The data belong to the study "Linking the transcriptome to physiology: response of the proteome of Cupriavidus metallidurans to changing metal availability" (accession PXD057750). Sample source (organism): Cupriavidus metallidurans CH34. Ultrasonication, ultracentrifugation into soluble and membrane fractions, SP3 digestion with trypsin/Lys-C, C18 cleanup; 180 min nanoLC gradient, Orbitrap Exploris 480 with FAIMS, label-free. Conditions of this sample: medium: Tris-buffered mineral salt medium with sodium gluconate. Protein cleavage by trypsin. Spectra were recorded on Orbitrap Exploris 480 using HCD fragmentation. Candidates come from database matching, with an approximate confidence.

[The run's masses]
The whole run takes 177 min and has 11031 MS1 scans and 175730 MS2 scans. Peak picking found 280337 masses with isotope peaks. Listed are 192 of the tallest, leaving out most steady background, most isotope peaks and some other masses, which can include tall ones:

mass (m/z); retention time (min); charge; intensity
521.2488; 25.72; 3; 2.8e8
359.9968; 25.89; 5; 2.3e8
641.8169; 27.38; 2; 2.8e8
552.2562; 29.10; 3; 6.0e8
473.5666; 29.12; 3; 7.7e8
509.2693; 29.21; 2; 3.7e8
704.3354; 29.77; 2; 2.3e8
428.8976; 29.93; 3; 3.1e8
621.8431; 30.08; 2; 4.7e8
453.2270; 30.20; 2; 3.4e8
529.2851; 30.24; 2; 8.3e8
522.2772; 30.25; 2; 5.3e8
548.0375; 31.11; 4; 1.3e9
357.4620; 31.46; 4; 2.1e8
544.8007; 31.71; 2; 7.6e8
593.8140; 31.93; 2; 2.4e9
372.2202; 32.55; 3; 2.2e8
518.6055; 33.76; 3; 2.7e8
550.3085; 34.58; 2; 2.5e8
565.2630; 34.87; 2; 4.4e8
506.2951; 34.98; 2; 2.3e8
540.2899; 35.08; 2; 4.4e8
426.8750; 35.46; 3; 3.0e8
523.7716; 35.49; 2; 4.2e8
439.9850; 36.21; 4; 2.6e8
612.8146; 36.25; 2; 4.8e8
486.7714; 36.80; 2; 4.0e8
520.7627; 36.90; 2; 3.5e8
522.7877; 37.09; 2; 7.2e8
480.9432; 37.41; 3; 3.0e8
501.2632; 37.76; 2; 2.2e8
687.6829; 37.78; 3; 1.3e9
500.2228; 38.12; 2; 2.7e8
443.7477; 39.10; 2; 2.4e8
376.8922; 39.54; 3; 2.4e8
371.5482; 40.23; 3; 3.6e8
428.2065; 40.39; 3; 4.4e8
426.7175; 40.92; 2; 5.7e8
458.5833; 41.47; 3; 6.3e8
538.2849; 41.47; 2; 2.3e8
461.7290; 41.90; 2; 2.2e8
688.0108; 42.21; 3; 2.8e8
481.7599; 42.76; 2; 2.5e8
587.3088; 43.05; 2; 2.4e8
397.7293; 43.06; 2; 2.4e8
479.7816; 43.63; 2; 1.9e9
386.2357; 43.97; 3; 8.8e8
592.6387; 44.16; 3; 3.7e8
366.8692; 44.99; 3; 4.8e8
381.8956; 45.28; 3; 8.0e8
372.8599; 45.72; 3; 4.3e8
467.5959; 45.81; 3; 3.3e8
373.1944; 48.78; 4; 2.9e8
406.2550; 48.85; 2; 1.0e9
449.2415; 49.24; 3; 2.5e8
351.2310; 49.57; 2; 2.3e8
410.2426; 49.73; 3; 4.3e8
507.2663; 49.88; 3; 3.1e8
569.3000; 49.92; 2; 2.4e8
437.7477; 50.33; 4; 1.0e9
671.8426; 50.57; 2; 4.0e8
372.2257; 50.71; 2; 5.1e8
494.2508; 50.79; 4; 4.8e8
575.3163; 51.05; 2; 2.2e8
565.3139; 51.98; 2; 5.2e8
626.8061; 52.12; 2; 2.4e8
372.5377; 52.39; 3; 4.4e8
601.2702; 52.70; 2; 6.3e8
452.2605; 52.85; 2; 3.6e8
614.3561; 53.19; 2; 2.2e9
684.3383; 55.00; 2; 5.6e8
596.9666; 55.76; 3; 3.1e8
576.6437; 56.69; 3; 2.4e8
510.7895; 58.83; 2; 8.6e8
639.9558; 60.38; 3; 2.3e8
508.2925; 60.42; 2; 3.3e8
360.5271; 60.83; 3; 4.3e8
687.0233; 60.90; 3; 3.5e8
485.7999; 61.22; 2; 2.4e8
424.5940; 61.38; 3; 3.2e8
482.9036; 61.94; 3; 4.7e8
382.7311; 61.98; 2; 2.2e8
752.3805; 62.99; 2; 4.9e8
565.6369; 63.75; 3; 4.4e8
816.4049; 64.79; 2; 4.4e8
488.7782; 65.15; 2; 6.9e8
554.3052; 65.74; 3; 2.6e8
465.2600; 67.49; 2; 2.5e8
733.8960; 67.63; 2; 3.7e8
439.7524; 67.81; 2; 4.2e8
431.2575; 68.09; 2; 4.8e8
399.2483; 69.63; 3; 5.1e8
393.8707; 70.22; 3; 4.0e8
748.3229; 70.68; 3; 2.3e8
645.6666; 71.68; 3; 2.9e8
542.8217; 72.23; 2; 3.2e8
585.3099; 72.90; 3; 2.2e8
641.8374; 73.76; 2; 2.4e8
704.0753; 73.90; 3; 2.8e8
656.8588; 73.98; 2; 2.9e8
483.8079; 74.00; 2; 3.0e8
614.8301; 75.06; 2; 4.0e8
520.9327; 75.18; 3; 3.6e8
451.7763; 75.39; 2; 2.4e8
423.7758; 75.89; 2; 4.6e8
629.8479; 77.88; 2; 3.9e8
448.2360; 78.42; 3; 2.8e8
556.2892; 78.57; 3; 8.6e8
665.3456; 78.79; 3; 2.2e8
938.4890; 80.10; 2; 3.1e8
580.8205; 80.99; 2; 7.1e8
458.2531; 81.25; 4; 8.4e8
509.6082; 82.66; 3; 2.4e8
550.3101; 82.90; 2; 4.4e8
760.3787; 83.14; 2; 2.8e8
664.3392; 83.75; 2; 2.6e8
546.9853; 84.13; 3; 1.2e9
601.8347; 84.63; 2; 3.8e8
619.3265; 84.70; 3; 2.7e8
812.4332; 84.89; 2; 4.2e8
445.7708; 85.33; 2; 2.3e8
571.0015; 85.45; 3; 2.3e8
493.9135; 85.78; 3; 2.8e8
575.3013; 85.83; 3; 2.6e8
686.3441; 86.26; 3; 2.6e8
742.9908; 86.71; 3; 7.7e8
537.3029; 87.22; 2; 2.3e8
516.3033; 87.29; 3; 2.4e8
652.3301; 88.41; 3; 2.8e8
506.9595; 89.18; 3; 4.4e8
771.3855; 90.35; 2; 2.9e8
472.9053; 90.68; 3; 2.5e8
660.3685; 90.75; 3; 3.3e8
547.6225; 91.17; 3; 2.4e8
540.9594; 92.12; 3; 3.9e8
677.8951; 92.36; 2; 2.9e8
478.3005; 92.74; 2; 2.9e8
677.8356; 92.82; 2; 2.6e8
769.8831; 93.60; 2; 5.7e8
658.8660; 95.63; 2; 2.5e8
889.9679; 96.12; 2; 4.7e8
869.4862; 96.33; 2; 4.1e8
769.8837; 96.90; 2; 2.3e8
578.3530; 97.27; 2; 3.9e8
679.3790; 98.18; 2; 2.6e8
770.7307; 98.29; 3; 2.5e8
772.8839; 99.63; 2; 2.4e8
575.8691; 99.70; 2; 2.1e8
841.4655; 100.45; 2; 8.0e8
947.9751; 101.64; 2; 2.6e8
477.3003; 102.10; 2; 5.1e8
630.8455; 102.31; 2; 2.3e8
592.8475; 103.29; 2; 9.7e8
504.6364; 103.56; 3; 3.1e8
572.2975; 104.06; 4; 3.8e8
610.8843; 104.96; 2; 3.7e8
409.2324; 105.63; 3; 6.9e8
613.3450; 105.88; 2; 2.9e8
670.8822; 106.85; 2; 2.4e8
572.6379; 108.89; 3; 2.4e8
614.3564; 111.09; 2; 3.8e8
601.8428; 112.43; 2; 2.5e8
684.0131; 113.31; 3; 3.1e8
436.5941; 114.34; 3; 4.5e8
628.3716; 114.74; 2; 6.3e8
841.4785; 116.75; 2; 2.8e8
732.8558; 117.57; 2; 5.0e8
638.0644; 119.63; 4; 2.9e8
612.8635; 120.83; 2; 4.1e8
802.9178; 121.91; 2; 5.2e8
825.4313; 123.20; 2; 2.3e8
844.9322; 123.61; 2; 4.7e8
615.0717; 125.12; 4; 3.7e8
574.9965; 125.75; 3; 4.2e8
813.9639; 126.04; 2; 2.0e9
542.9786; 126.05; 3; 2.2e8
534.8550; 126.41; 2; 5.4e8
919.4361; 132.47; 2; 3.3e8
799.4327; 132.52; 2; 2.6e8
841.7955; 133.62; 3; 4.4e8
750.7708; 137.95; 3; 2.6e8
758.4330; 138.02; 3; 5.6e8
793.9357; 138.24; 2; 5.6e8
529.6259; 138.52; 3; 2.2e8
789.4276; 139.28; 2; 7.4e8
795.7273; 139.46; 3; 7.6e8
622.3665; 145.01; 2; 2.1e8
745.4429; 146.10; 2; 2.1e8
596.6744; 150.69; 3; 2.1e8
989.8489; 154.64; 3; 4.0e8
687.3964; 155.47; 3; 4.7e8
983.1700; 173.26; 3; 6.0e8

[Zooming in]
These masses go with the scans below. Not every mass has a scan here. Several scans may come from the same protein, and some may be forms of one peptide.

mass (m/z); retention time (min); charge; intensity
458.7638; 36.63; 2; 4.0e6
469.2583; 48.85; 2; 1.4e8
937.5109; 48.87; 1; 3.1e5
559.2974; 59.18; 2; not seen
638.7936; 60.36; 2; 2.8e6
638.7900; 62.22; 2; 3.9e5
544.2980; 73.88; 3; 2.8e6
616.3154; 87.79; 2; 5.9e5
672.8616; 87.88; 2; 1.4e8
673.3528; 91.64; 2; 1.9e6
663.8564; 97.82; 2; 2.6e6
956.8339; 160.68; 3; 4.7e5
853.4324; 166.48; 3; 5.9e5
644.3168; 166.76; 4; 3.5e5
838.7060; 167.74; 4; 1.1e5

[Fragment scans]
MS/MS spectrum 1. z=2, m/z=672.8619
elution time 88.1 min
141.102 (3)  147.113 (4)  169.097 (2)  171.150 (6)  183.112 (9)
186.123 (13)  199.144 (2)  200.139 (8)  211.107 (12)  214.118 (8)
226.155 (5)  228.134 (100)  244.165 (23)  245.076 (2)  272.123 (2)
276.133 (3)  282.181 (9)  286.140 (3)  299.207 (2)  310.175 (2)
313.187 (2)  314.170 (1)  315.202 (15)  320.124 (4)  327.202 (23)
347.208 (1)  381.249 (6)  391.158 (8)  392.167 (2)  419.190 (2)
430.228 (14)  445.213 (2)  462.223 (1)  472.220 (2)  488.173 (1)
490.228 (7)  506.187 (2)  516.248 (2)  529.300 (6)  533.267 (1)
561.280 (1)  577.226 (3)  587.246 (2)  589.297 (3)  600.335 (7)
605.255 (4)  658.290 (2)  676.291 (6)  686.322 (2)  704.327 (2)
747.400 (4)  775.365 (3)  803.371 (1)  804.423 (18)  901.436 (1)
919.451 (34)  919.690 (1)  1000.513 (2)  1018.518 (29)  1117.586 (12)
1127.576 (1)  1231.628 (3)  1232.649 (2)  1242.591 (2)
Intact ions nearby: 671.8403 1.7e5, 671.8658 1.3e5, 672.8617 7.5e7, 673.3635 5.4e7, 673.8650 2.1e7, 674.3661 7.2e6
Fragment matches:
228.134 b_2
919.451 y_9
1018.518 y_10
244.165 y_2
327.202 b_3
804.423 y_8
315.202 y_3
430.228 y_4
186.123 internal NV-CO
211.107 b_2-NH3
1117.586 y_11
391.158 internal DGFA
200.139 a_2
214.118 internal NV
600.335 y_6
171.150 internal VV-CO
529.300 y_5
226.155 y_2-H2O
320.124 internal DGF
147.113 y_1
747.400 y_7
141.102 internal AP-CO
1231.628 y_12
286.140 internal AVD
276.133 internal GFA
199.144 internal VV
313.187 internal NVV
169.097 internal AP
1000.513 y_10-H2O
419.190 internal VDGF
299.207 a_3
272.123 internal VDG
310.175 b_3-NH3
901.436 y_9-H2O
314.170 internal VVD
Possible peptides:
* INVVDGFAVDAPK | 99%

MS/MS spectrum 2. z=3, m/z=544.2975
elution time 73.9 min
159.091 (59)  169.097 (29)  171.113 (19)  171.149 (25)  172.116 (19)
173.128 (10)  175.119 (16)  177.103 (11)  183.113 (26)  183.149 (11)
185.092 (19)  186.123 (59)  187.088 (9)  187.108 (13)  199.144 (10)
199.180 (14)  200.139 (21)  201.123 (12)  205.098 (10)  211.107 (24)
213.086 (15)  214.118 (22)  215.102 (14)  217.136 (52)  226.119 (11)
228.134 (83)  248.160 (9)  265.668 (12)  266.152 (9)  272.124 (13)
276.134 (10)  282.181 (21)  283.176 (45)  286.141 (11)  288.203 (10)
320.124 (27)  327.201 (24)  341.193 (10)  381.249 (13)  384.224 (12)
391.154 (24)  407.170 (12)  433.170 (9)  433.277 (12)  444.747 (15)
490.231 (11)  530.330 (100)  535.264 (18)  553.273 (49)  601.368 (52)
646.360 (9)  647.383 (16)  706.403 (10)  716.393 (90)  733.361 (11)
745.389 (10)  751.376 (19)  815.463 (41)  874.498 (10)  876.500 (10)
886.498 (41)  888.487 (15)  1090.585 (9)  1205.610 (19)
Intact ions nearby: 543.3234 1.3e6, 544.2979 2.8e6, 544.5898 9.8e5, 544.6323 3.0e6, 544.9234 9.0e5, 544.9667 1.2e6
Compared with scan 1, the neutral mass is about 286.16 Da heavier. The peaks in common include that scan's b_2 and b_3. Moved by the same mass: that scan's y_1 to 433.277 (y_3 here), y_2 to 530.330 (y_4 here), y_3 to 601.368 (y_5 here), y_4 to 716.393 (y_6 here), y_5 to 815.463 (y_7 here).
Fragment matches:
530.330 y_4
716.393 y_6
228.134 b_2
601.368 y_5
815.463 y_7
886.498 y_8
320.124 internal DGF
327.201 b_3
211.107 b_2-NH3
200.139 a_2
1205.610 y_11
272.124 internal VDG
384.224 internal PK(+57.02)T
433.277 y_3
265.668 y_4^2
286.141 internal AVD
276.134 internal GFA
745.389 b_7
1090.585 y_10
248.160 y_2
Possible peptides:
* INVVDGFAVDAPK(+57.02)TK | 85%

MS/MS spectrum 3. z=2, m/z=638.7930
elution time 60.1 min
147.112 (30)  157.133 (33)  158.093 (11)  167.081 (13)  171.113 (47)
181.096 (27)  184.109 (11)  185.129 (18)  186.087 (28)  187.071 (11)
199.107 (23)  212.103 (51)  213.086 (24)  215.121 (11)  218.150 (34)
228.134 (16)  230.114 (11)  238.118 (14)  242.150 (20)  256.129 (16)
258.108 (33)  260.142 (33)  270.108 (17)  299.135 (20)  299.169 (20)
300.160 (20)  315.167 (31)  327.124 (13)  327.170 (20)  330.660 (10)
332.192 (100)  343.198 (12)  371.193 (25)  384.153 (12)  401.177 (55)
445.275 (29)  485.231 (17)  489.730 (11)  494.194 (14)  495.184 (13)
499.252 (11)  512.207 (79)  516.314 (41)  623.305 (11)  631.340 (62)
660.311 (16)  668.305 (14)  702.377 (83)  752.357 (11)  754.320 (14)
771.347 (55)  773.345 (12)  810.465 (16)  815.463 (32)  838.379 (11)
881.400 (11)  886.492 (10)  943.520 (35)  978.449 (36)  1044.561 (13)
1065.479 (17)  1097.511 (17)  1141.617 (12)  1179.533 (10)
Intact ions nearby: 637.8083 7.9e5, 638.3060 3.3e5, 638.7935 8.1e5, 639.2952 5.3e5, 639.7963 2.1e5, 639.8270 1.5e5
Fragment matches:
212.103 b_2
978.449 y_8
147.112 y_1
299.135 b_3
1065.479 y_9
489.730 y_8^2
881.400 y_7
623.305 y_5
184.109 a_2
752.357 y_6
1179.533 y_10
Possible peptides:
* PNSPEENFSQK | 90%

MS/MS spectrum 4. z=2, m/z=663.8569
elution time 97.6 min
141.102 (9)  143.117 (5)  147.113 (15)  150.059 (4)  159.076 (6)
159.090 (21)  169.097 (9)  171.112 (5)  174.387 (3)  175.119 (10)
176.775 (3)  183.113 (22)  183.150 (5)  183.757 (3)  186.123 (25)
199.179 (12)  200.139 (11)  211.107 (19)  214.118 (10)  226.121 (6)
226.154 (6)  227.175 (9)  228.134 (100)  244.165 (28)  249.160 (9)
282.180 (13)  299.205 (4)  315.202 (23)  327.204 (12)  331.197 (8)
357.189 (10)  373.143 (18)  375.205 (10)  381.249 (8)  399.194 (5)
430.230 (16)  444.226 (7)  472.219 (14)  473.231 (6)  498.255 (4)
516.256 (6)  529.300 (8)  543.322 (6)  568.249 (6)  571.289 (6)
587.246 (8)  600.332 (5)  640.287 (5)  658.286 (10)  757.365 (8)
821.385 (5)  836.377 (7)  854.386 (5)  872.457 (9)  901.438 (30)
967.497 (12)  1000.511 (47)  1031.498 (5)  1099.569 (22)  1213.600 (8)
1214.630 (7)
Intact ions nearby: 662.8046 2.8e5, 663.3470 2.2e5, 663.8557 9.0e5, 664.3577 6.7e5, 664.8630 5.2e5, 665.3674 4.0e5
Against scan 1, the neutral mass is about 18.01 Da lighter. Shared peaks include scan 1's b_2, b_3, y_1, y_2, y_3, y_4, y_5 and y_6. Moved by the same mass: that scan's y_9 to 901.438, y_10 to 1000.511, y_11 to 1099.569, y_12 to 1213.600.
Fragment matches:
228.134 b_2
1000.511 y_10
901.438 y_9
244.165 y_2
186.123 internal NV-CO
315.202 y_3
1099.569 y_11
211.107 b_2-NH3
430.230 y_4
147.113 y_1
327.204 b_3
200.139 a_2
214.118 internal NV
375.205 internal GFAV
141.102 internal AP-CO
169.097 internal AP
1213.600 y_12
529.300 y_5
226.154 y_2-H2O
171.112 internal AV
600.332 y_6
143.117 internal AV-CO
299.205 a_3
Possible peptides:
* INVVD(-18.01)GFAVDAPK | 85%

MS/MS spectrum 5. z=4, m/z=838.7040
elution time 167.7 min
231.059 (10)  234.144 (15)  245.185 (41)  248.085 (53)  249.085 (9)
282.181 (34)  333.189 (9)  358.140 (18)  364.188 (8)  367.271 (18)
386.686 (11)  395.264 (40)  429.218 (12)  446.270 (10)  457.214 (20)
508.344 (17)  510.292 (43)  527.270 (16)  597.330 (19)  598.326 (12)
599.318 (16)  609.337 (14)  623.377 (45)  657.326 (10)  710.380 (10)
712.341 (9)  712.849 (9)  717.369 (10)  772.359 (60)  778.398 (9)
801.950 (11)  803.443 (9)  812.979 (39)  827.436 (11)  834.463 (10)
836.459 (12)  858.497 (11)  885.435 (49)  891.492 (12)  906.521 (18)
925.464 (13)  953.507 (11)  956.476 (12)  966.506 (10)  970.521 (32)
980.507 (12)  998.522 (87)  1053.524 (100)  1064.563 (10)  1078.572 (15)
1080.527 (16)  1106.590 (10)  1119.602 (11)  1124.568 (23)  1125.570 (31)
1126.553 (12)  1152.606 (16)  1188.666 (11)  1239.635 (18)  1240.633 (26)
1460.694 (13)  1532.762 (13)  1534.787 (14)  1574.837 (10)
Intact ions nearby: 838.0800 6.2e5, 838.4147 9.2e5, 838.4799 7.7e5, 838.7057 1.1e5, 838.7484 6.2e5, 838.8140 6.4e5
Fragment matches:
906.521 b_17-NH3^2
1080.527 y_9
609.337 y_5
980.507 y_26^3
836.459 y_7
858.497 b_16^2
1188.666 b_11
801.950 b_15^2
446.270 y_4
333.189 y_3
Possible peptides:
* LLADKFKAMGLDSVLIITDNLDENLYLASR | 90%

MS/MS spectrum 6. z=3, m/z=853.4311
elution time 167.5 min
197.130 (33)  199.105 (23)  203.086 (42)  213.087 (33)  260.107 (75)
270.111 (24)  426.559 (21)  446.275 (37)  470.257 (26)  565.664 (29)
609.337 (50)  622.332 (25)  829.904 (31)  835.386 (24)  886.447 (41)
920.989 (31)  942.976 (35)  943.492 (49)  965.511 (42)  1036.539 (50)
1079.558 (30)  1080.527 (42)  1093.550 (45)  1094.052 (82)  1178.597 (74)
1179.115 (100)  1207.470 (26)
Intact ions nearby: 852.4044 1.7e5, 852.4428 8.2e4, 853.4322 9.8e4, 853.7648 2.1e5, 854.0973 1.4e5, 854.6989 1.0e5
Fragment matches:
1094.052 y_19^2 13C
260.107 b_3
1178.597 y_21^2
609.337 y_5
1093.550 y_19^2
965.511 y_8
1080.527 y_9
203.086 b_2
886.447 y_15^2
446.275 y_4
942.976 y_16^2
829.904 y_14^2
Possible peptides:
* AMGLDSVLIITDNLDENLYLASR plus a sodium ion in place of a proton (+21.982 Da), site not determined | 40%

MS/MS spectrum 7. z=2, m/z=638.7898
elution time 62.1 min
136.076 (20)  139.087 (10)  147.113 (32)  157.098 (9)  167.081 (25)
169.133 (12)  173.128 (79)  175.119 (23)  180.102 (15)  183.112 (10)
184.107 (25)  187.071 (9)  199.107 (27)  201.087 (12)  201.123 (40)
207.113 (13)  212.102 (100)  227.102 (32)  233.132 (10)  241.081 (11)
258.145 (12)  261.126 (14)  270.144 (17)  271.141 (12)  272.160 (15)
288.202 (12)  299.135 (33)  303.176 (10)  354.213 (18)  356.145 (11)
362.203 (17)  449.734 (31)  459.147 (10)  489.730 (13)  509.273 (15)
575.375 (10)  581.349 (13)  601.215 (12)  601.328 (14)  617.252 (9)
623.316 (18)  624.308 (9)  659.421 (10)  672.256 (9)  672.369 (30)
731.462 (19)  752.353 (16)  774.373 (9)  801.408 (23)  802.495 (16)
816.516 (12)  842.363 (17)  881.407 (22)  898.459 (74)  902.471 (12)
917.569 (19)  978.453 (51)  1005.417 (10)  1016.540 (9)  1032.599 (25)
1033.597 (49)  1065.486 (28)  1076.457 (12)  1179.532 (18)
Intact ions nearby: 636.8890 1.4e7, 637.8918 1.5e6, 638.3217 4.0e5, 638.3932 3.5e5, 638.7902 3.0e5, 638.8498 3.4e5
The same precursor as scan 3, but 2 min later. The peaks in common include scan 3's y_1, y_5, y_6, y_7, y_8, y_8^2, y_9 and y_10.
Fragment matches:
212.102 b_2
978.453 y_8
299.135 b_3
147.113 y_1
1065.486 y_9
184.107 a_2
881.407 y_7
1179.532 y_10
623.316 y_5
362.203 y_3
752.353 y_6
509.273 y_4
489.730 y_8^2
258.145 y_2-NH3
271.141 a_3
356.145 internal PEE
Possible peptides:
* PNSPEENFSQK | 90%

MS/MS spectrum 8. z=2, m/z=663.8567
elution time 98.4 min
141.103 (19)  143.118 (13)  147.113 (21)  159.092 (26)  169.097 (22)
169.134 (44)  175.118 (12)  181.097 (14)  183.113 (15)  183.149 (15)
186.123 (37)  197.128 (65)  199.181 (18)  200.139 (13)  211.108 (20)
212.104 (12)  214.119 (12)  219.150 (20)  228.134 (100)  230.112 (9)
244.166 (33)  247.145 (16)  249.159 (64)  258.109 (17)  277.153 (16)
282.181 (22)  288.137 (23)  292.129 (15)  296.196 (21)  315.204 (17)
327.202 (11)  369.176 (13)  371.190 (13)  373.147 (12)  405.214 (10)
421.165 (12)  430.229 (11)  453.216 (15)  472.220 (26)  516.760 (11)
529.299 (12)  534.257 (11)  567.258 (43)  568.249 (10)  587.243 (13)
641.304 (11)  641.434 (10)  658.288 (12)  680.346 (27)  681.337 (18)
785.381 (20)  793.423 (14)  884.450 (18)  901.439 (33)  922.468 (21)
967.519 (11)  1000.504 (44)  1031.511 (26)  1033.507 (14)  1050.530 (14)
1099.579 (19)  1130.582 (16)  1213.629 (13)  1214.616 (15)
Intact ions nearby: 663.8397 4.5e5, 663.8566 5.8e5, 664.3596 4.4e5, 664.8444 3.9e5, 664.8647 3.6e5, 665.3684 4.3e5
The same precursor as scan 4. Shared peaks include scan 4's y_1, y_2, y_3, y_4, y_5, y_9, y_10 and y_11.
Fragment matches:
228.134 b_2
1000.504 y_10
244.166 y_2
901.439 y_9
147.113 y_1
211.108 b_2-NH3
1099.579 y_11
315.204 y_3
1213.629 y_12
200.139 a_2
529.299 y_5
430.229 y_4
327.202 b_3
Possible peptides:
* INVVD(-18.01)GFAVDAPK | 85%

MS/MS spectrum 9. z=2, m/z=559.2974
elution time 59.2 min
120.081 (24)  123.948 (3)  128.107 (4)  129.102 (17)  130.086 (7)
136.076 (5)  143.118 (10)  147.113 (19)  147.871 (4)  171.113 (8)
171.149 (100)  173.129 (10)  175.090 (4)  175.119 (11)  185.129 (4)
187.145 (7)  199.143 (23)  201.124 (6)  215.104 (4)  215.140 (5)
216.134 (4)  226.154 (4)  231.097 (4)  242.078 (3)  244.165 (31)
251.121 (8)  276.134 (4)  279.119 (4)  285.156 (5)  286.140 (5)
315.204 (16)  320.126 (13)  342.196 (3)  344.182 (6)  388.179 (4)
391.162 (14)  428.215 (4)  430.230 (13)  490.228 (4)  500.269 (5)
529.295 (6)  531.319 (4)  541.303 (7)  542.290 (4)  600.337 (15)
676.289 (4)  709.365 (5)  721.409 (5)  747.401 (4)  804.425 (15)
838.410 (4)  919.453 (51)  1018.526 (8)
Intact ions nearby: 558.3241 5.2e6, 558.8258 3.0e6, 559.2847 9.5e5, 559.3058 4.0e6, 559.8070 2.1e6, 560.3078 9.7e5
Relative to scan 1, the neutral mass is about 227.13 Da lighter. Recurring here: that scan's y_3, y_4, y_5, y_6, y_7, y_8, y_9 and y_10.
Fragment matches:
171.149 a_2
919.453 y_9
244.165 y_2
120.081 imm(F)
199.143 b_2
147.113 y_1
129.102 y_1-H2O
315.204 y_3
804.425 y_8
600.337 y_6
391.162 internal DGFA
430.230 y_4
320.126 internal DGF
143.118 internal AV-CO
1018.526 y_10
171.113 internal AV
130.086 y_1-NH3
529.295 y_5
286.140 internal AVD
226.154 y_2-H2O
215.104 internal VD
747.401 y_7
276.134 internal GFA
Possible peptides:
* VVDGFAVDAPK | 99%

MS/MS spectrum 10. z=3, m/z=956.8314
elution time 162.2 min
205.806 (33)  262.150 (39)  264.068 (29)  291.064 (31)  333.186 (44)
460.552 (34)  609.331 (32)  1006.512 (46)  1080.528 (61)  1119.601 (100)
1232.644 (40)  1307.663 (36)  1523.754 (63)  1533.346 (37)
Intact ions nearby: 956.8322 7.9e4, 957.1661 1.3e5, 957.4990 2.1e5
Fragment matches:
1119.601 b_10
1523.754 y_13
1080.528 y_9
1006.512 b_9
333.186 b_2
262.150 y_2
1307.663 y_11
609.331 y_5
Possible peptides:
* FK(+57.02)AMGLDSVLIITDNLDENLYLASR | 30%
* (+57.02)-FKAMGLDSVLIITDNLDENLYLASR | 5%

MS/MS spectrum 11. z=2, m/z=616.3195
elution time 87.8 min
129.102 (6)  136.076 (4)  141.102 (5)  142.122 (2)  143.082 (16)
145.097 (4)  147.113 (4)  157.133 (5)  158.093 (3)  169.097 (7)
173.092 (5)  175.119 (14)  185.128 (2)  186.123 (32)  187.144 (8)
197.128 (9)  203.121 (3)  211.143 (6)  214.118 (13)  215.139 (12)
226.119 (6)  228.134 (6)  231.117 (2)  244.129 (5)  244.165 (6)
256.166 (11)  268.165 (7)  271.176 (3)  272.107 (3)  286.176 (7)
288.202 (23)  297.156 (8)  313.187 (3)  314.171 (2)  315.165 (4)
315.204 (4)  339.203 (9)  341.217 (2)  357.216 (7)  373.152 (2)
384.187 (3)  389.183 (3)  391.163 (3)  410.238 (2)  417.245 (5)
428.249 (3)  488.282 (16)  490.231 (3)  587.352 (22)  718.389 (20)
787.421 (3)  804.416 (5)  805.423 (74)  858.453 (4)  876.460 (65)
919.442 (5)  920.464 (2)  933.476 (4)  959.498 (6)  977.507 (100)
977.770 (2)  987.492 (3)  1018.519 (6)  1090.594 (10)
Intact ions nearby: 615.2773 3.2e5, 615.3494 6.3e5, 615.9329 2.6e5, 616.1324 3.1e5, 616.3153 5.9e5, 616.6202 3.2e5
Against scan 1, this peptide measures about 113.08 Da lighter. The peaks in common include that scan's y_1, y_2, y_3, y_8 and y_10. Moved by the same mass: scan 1's b_3 to 214.118 (b_2 here).
Fragment matches:
186.123 a_2
214.118 b_2
129.102 y_1-H2O
244.165 y_2
1018.519 y_10
804.416 y_8
147.113 y_1
315.204 y_3
313.187 b_3
Possible peptides:
* NVVDGFAVDAPK | 80%

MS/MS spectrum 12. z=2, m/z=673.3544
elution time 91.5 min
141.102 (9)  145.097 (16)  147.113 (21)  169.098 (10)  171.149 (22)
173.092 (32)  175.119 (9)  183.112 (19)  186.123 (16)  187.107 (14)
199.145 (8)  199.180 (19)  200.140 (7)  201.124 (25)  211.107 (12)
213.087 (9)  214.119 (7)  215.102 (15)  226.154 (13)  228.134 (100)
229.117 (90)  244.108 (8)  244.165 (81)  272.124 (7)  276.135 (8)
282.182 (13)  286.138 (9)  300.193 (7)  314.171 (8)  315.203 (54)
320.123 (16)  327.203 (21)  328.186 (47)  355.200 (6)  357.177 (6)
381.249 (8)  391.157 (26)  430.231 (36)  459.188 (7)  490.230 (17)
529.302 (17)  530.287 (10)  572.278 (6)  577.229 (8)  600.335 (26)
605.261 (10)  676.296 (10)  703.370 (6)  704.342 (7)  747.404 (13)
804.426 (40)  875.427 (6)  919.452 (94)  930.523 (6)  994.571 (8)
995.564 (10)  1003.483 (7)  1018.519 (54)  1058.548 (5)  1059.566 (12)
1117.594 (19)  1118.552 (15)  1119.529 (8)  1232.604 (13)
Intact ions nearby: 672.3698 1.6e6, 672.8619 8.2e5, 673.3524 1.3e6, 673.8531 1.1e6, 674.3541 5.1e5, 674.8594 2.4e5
Relative to scan 1, the neutral mass is about 0.99 Da heavier. Recurring here: scan 1's y_4, y_5, y_6, y_7, y_8, y_9, y_10 and y_11. Moved by the same mass: scan 1's b_2 to 229.117, b_3 to 328.186, y_12 to 1232.604.
Fragment matches:
919.452 y_9
229.117 b_2
244.165 y_2
1018.519 y_10
315.203 y_3
328.186 b_3
804.426 y_8
430.231 y_4
600.335 y_6
201.124 a_2
171.149 internal VV-CO
147.113 y_1
1117.594 y_11
529.302 y_5
320.123 internal DGF
215.102 internal N(+0.98)V
187.107 internal N(+0.98)V-CO
747.404 y_7
226.154 y_2-H2O
1232.604 y_12
211.107 b_2-H2O
169.098 internal AP
286.138 internal AVD
141.102 internal AP-CO
199.145 internal VV
314.171 internal N(+0.98)VV
276.135 internal GFA
272.124 internal VDG
300.193 a_3
357.177 internal AVDA
Possible peptides:
* IN(+0.98)VVDGFAVDAPK | 95%

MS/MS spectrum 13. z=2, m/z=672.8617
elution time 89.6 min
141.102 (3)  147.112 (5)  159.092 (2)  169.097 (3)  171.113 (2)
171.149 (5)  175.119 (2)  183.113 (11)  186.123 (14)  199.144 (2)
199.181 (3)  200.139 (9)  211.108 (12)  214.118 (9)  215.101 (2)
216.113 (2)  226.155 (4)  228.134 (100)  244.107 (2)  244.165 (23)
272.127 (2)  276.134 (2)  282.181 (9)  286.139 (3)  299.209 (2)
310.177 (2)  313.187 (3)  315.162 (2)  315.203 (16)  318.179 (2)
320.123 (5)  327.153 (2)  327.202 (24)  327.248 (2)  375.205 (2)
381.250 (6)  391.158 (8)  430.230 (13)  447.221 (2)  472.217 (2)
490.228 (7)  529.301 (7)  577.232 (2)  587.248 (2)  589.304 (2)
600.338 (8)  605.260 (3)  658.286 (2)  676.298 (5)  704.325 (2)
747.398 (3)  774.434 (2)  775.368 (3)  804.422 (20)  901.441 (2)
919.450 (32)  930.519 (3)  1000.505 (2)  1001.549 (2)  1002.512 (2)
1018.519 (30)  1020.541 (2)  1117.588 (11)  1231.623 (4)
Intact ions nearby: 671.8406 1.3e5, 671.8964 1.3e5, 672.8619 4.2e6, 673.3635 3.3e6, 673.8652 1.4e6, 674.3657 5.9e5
The same precursor as scan 1, but 2 min later. The peaks in common include scan 1's y_5, y_6, y_7, y_8, y_9, y_10, y_11 and y_12.
Fragment matches:
228.134 b_2
919.450 y_9
1018.519 y_10
327.202 b_3
244.165 y_2
804.422 y_8
315.203 y_3
186.123 internal NV-CO
430.230 y_4
211.108 b_2-NH3
1117.588 y_11
200.139 a_2
214.118 internal NV
600.338 y_6
391.158 internal DGFA
529.301 y_5
320.123 internal DGF
171.149 internal VV-CO
147.112 y_1
226.155 y_2-H2O
1231.623 y_12
169.097 internal AP
141.102 internal AP-CO
747.398 y_7
286.139 internal AVD
313.187 internal NVV
318.179 internal FAV
171.113 internal AV
1000.505 y_10-H2O
199.144 internal VV
276.134 internal GFA
310.177 b_3-NH3
299.209 a_3
901.441 y_9-H2O
375.205 internal GFAV
215.101 internal VD
Possible peptides:
* INVVDGFAVDAPK | 99%

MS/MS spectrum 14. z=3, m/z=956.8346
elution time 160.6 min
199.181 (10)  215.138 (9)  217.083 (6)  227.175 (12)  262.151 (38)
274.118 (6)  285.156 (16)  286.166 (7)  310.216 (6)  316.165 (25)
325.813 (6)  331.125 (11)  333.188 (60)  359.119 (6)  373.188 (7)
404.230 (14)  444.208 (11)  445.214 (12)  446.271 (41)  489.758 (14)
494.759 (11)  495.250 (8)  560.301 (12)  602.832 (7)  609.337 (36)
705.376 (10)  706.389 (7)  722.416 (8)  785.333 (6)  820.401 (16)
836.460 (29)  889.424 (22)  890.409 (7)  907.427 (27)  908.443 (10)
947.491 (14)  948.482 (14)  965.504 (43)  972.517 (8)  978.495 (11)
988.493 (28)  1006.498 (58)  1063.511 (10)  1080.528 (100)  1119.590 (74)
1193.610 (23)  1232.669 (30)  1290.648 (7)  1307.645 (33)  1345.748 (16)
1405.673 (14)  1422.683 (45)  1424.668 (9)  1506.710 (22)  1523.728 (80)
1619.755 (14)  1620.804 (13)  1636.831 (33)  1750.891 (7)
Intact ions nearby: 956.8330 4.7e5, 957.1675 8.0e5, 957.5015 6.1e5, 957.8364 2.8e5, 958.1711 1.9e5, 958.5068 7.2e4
Against scan 5, this peptide measures about 483.30 Da lighter. Recurring here: that scan's y_4, y_5, y_7 and y_9. Moved by the same mass, divided by the ion's charge: that scan's b_11 to 705.376 (b_6 here), b_15^2 to 560.301 (b_10^2 here).
Fragment matches:
1080.528 y_9
1523.728 y_13
1119.590 b_10
333.188 b_2
1006.498 b_9
1422.683 y_12
965.504 y_8
446.271 y_4
262.151 y_2
609.337 y_5
1636.831 y_14
1307.645 y_11
1232.669 b_11
836.460 y_7
988.493 b_9-H2O
907.427 b_8
316.165 b_2-NH3
1193.610 y_10
1506.710 y_13-NH3
889.424 b_8-H2O
1345.748 b_12
820.401 b_7
404.230 b_3
947.491 y_8-H2O
948.482 y_8-NH3
1405.673 y_12-NH3
445.214 b_8-H2O^2
560.301 b_10^2
227.175 internal LI
494.759 b_9-H2O^2
331.125 internal TDN
444.208 internal ITDN
705.376 b_6
199.181 internal LI-CO
1063.511 y_9-NH3
215.138 internal IT
722.416 y_6
495.250 b_9-NH3^2
972.517 y_17-H2O^2
373.188 internal AMGL
890.409 b_8-NH3
1290.648 y_11-NH3
217.083 internal TD
359.119 internal DEN
Possible peptides:
* FK(+57.02)AMGLDSVLIITDNLDENLYLASR | 55%
* (+57.02)-FKAMGLDSVLIITDNLDENLYLASR | 20%

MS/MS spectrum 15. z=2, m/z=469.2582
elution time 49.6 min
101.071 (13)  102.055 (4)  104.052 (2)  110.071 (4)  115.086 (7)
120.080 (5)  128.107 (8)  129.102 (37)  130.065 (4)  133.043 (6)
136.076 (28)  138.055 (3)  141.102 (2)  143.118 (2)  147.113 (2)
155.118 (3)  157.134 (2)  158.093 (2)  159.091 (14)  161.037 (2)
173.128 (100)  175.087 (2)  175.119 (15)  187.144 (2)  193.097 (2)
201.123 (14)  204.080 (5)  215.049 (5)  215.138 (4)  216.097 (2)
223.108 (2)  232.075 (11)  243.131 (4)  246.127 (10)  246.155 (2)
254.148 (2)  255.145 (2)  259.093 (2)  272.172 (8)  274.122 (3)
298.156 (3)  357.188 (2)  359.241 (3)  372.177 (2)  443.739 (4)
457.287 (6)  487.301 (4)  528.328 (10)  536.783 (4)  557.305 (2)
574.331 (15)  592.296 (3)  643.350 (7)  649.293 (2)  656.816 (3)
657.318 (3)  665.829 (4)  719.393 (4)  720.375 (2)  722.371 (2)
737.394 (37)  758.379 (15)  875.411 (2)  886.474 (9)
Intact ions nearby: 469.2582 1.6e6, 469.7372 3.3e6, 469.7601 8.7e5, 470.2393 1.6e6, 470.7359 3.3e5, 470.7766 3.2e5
Fragment matches:
173.128 a_2
737.394 y_6
136.076 imm(Y)
574.331 y_5
175.119 y_1
201.123 b_2
101.071 imm(Q)
719.393 y_6-H2O
487.301 y_4
359.241 y_3
720.375 y_6-NH3
158.093 y_1-NH3
246.155 y_2
216.097 internal SQ
557.305 y_5-NH3
Possible peptides:
* SIYSQLAR | 99%
Another precursor seems to contribute: TVAC(+57.02)IEEWKDDAGKPR/4 at m/z 469.48, with y_2 272.172, y_4 457.287, y_5 528.328, y_6 643.350, y_7 758.379, y_8 886.474

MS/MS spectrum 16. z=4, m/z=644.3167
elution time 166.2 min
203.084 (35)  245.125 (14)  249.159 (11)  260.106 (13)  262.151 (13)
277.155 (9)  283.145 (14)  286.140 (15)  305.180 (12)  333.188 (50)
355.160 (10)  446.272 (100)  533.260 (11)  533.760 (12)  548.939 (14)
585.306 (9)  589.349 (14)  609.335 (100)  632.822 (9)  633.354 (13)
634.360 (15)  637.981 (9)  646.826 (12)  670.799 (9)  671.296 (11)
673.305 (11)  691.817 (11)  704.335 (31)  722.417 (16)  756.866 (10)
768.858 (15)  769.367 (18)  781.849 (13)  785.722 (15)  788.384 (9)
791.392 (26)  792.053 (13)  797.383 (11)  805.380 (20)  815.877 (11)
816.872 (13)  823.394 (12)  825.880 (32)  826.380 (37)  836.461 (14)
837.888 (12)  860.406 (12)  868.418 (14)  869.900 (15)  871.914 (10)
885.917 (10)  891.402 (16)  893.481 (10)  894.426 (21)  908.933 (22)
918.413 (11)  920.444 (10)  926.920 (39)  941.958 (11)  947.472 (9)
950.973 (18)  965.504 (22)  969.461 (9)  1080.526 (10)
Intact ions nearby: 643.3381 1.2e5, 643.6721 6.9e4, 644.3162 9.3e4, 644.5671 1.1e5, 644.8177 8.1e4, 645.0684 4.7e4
Compared with scan 5, the neutral mass is about 777.55 Da lighter. Shared peaks include scan 5's y_3, y_4, y_5, y_7 and y_9.
Fragment matches:
446.272 y_4
609.335 y_5
333.188 y_3
203.084 b_2
965.504 y_8
894.426 y_15^2
950.973 y_16^2
722.417 y_6
286.140 internal GLD
245.125 y_2-NH3
836.461 y_7
260.106 b_3
262.151 y_2
837.888 y_14^2
941.958 y_16-H2O^2
1080.526 y_9
885.917 y_15-NH3^2
Possible peptides:
* AMGLDSVLIITDNLDENLYLASR + a calcium ion in place of two protons (+37.947 Da) (site open) | 90%

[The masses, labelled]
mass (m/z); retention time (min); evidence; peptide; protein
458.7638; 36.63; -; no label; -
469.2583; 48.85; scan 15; SIYSQLAR; rplD
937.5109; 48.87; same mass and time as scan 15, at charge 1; SIYSQLAR; rplD
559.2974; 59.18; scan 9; VVDGFAVDAPK; rplD
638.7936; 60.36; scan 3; PNSPEENFSQK; rplD
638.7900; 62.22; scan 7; PNSPEENFSQK; rplD
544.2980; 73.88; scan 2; INVVDGFAVDAPK(+57.02)TK; rplD
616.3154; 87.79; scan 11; NVVDGFAVDAPK (uncertain); rplD, if the peptide is right
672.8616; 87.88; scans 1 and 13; INVVDGFAVDAPK; rplD
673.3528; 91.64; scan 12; IN(+0.98)VVDGFAVDAPK; rplD
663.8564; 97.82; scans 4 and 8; INVVD(-18.01)GFAVDAPK; rplD
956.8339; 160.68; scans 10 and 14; FK(+57.02)AMGLDSVLIITDNLDENLYLASR (uncertain); rplD, if the peptide is right
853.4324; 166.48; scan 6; AMGLDSVLIITDNLDENLYLASR with a sodium ion in place of a proton (+21.982 Da) (unlocalised) (only a guess); rplD, if the peptide is right
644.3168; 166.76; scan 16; AMGLDSVLIITDNLDENLYLASR, carrying a calcium ion in place of two protons (+37.947 Da) at an undetermined site; rplD
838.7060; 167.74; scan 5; LLADKFKAMGLDSVLIITDNLDENLYLASR; rplD

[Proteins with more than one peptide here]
- Scans 1, 2, 3, 4, 5, 7, 8, 9, 12, 13, 15 and 16: 7 peptides of Large ribosomal subunit protein uL4 (rplD, Q1LI38). These scans cover residues 90-100, 112-119 and 123-167 of its 206 residues. Scans 6, 10, 11 and 14 may belong here too.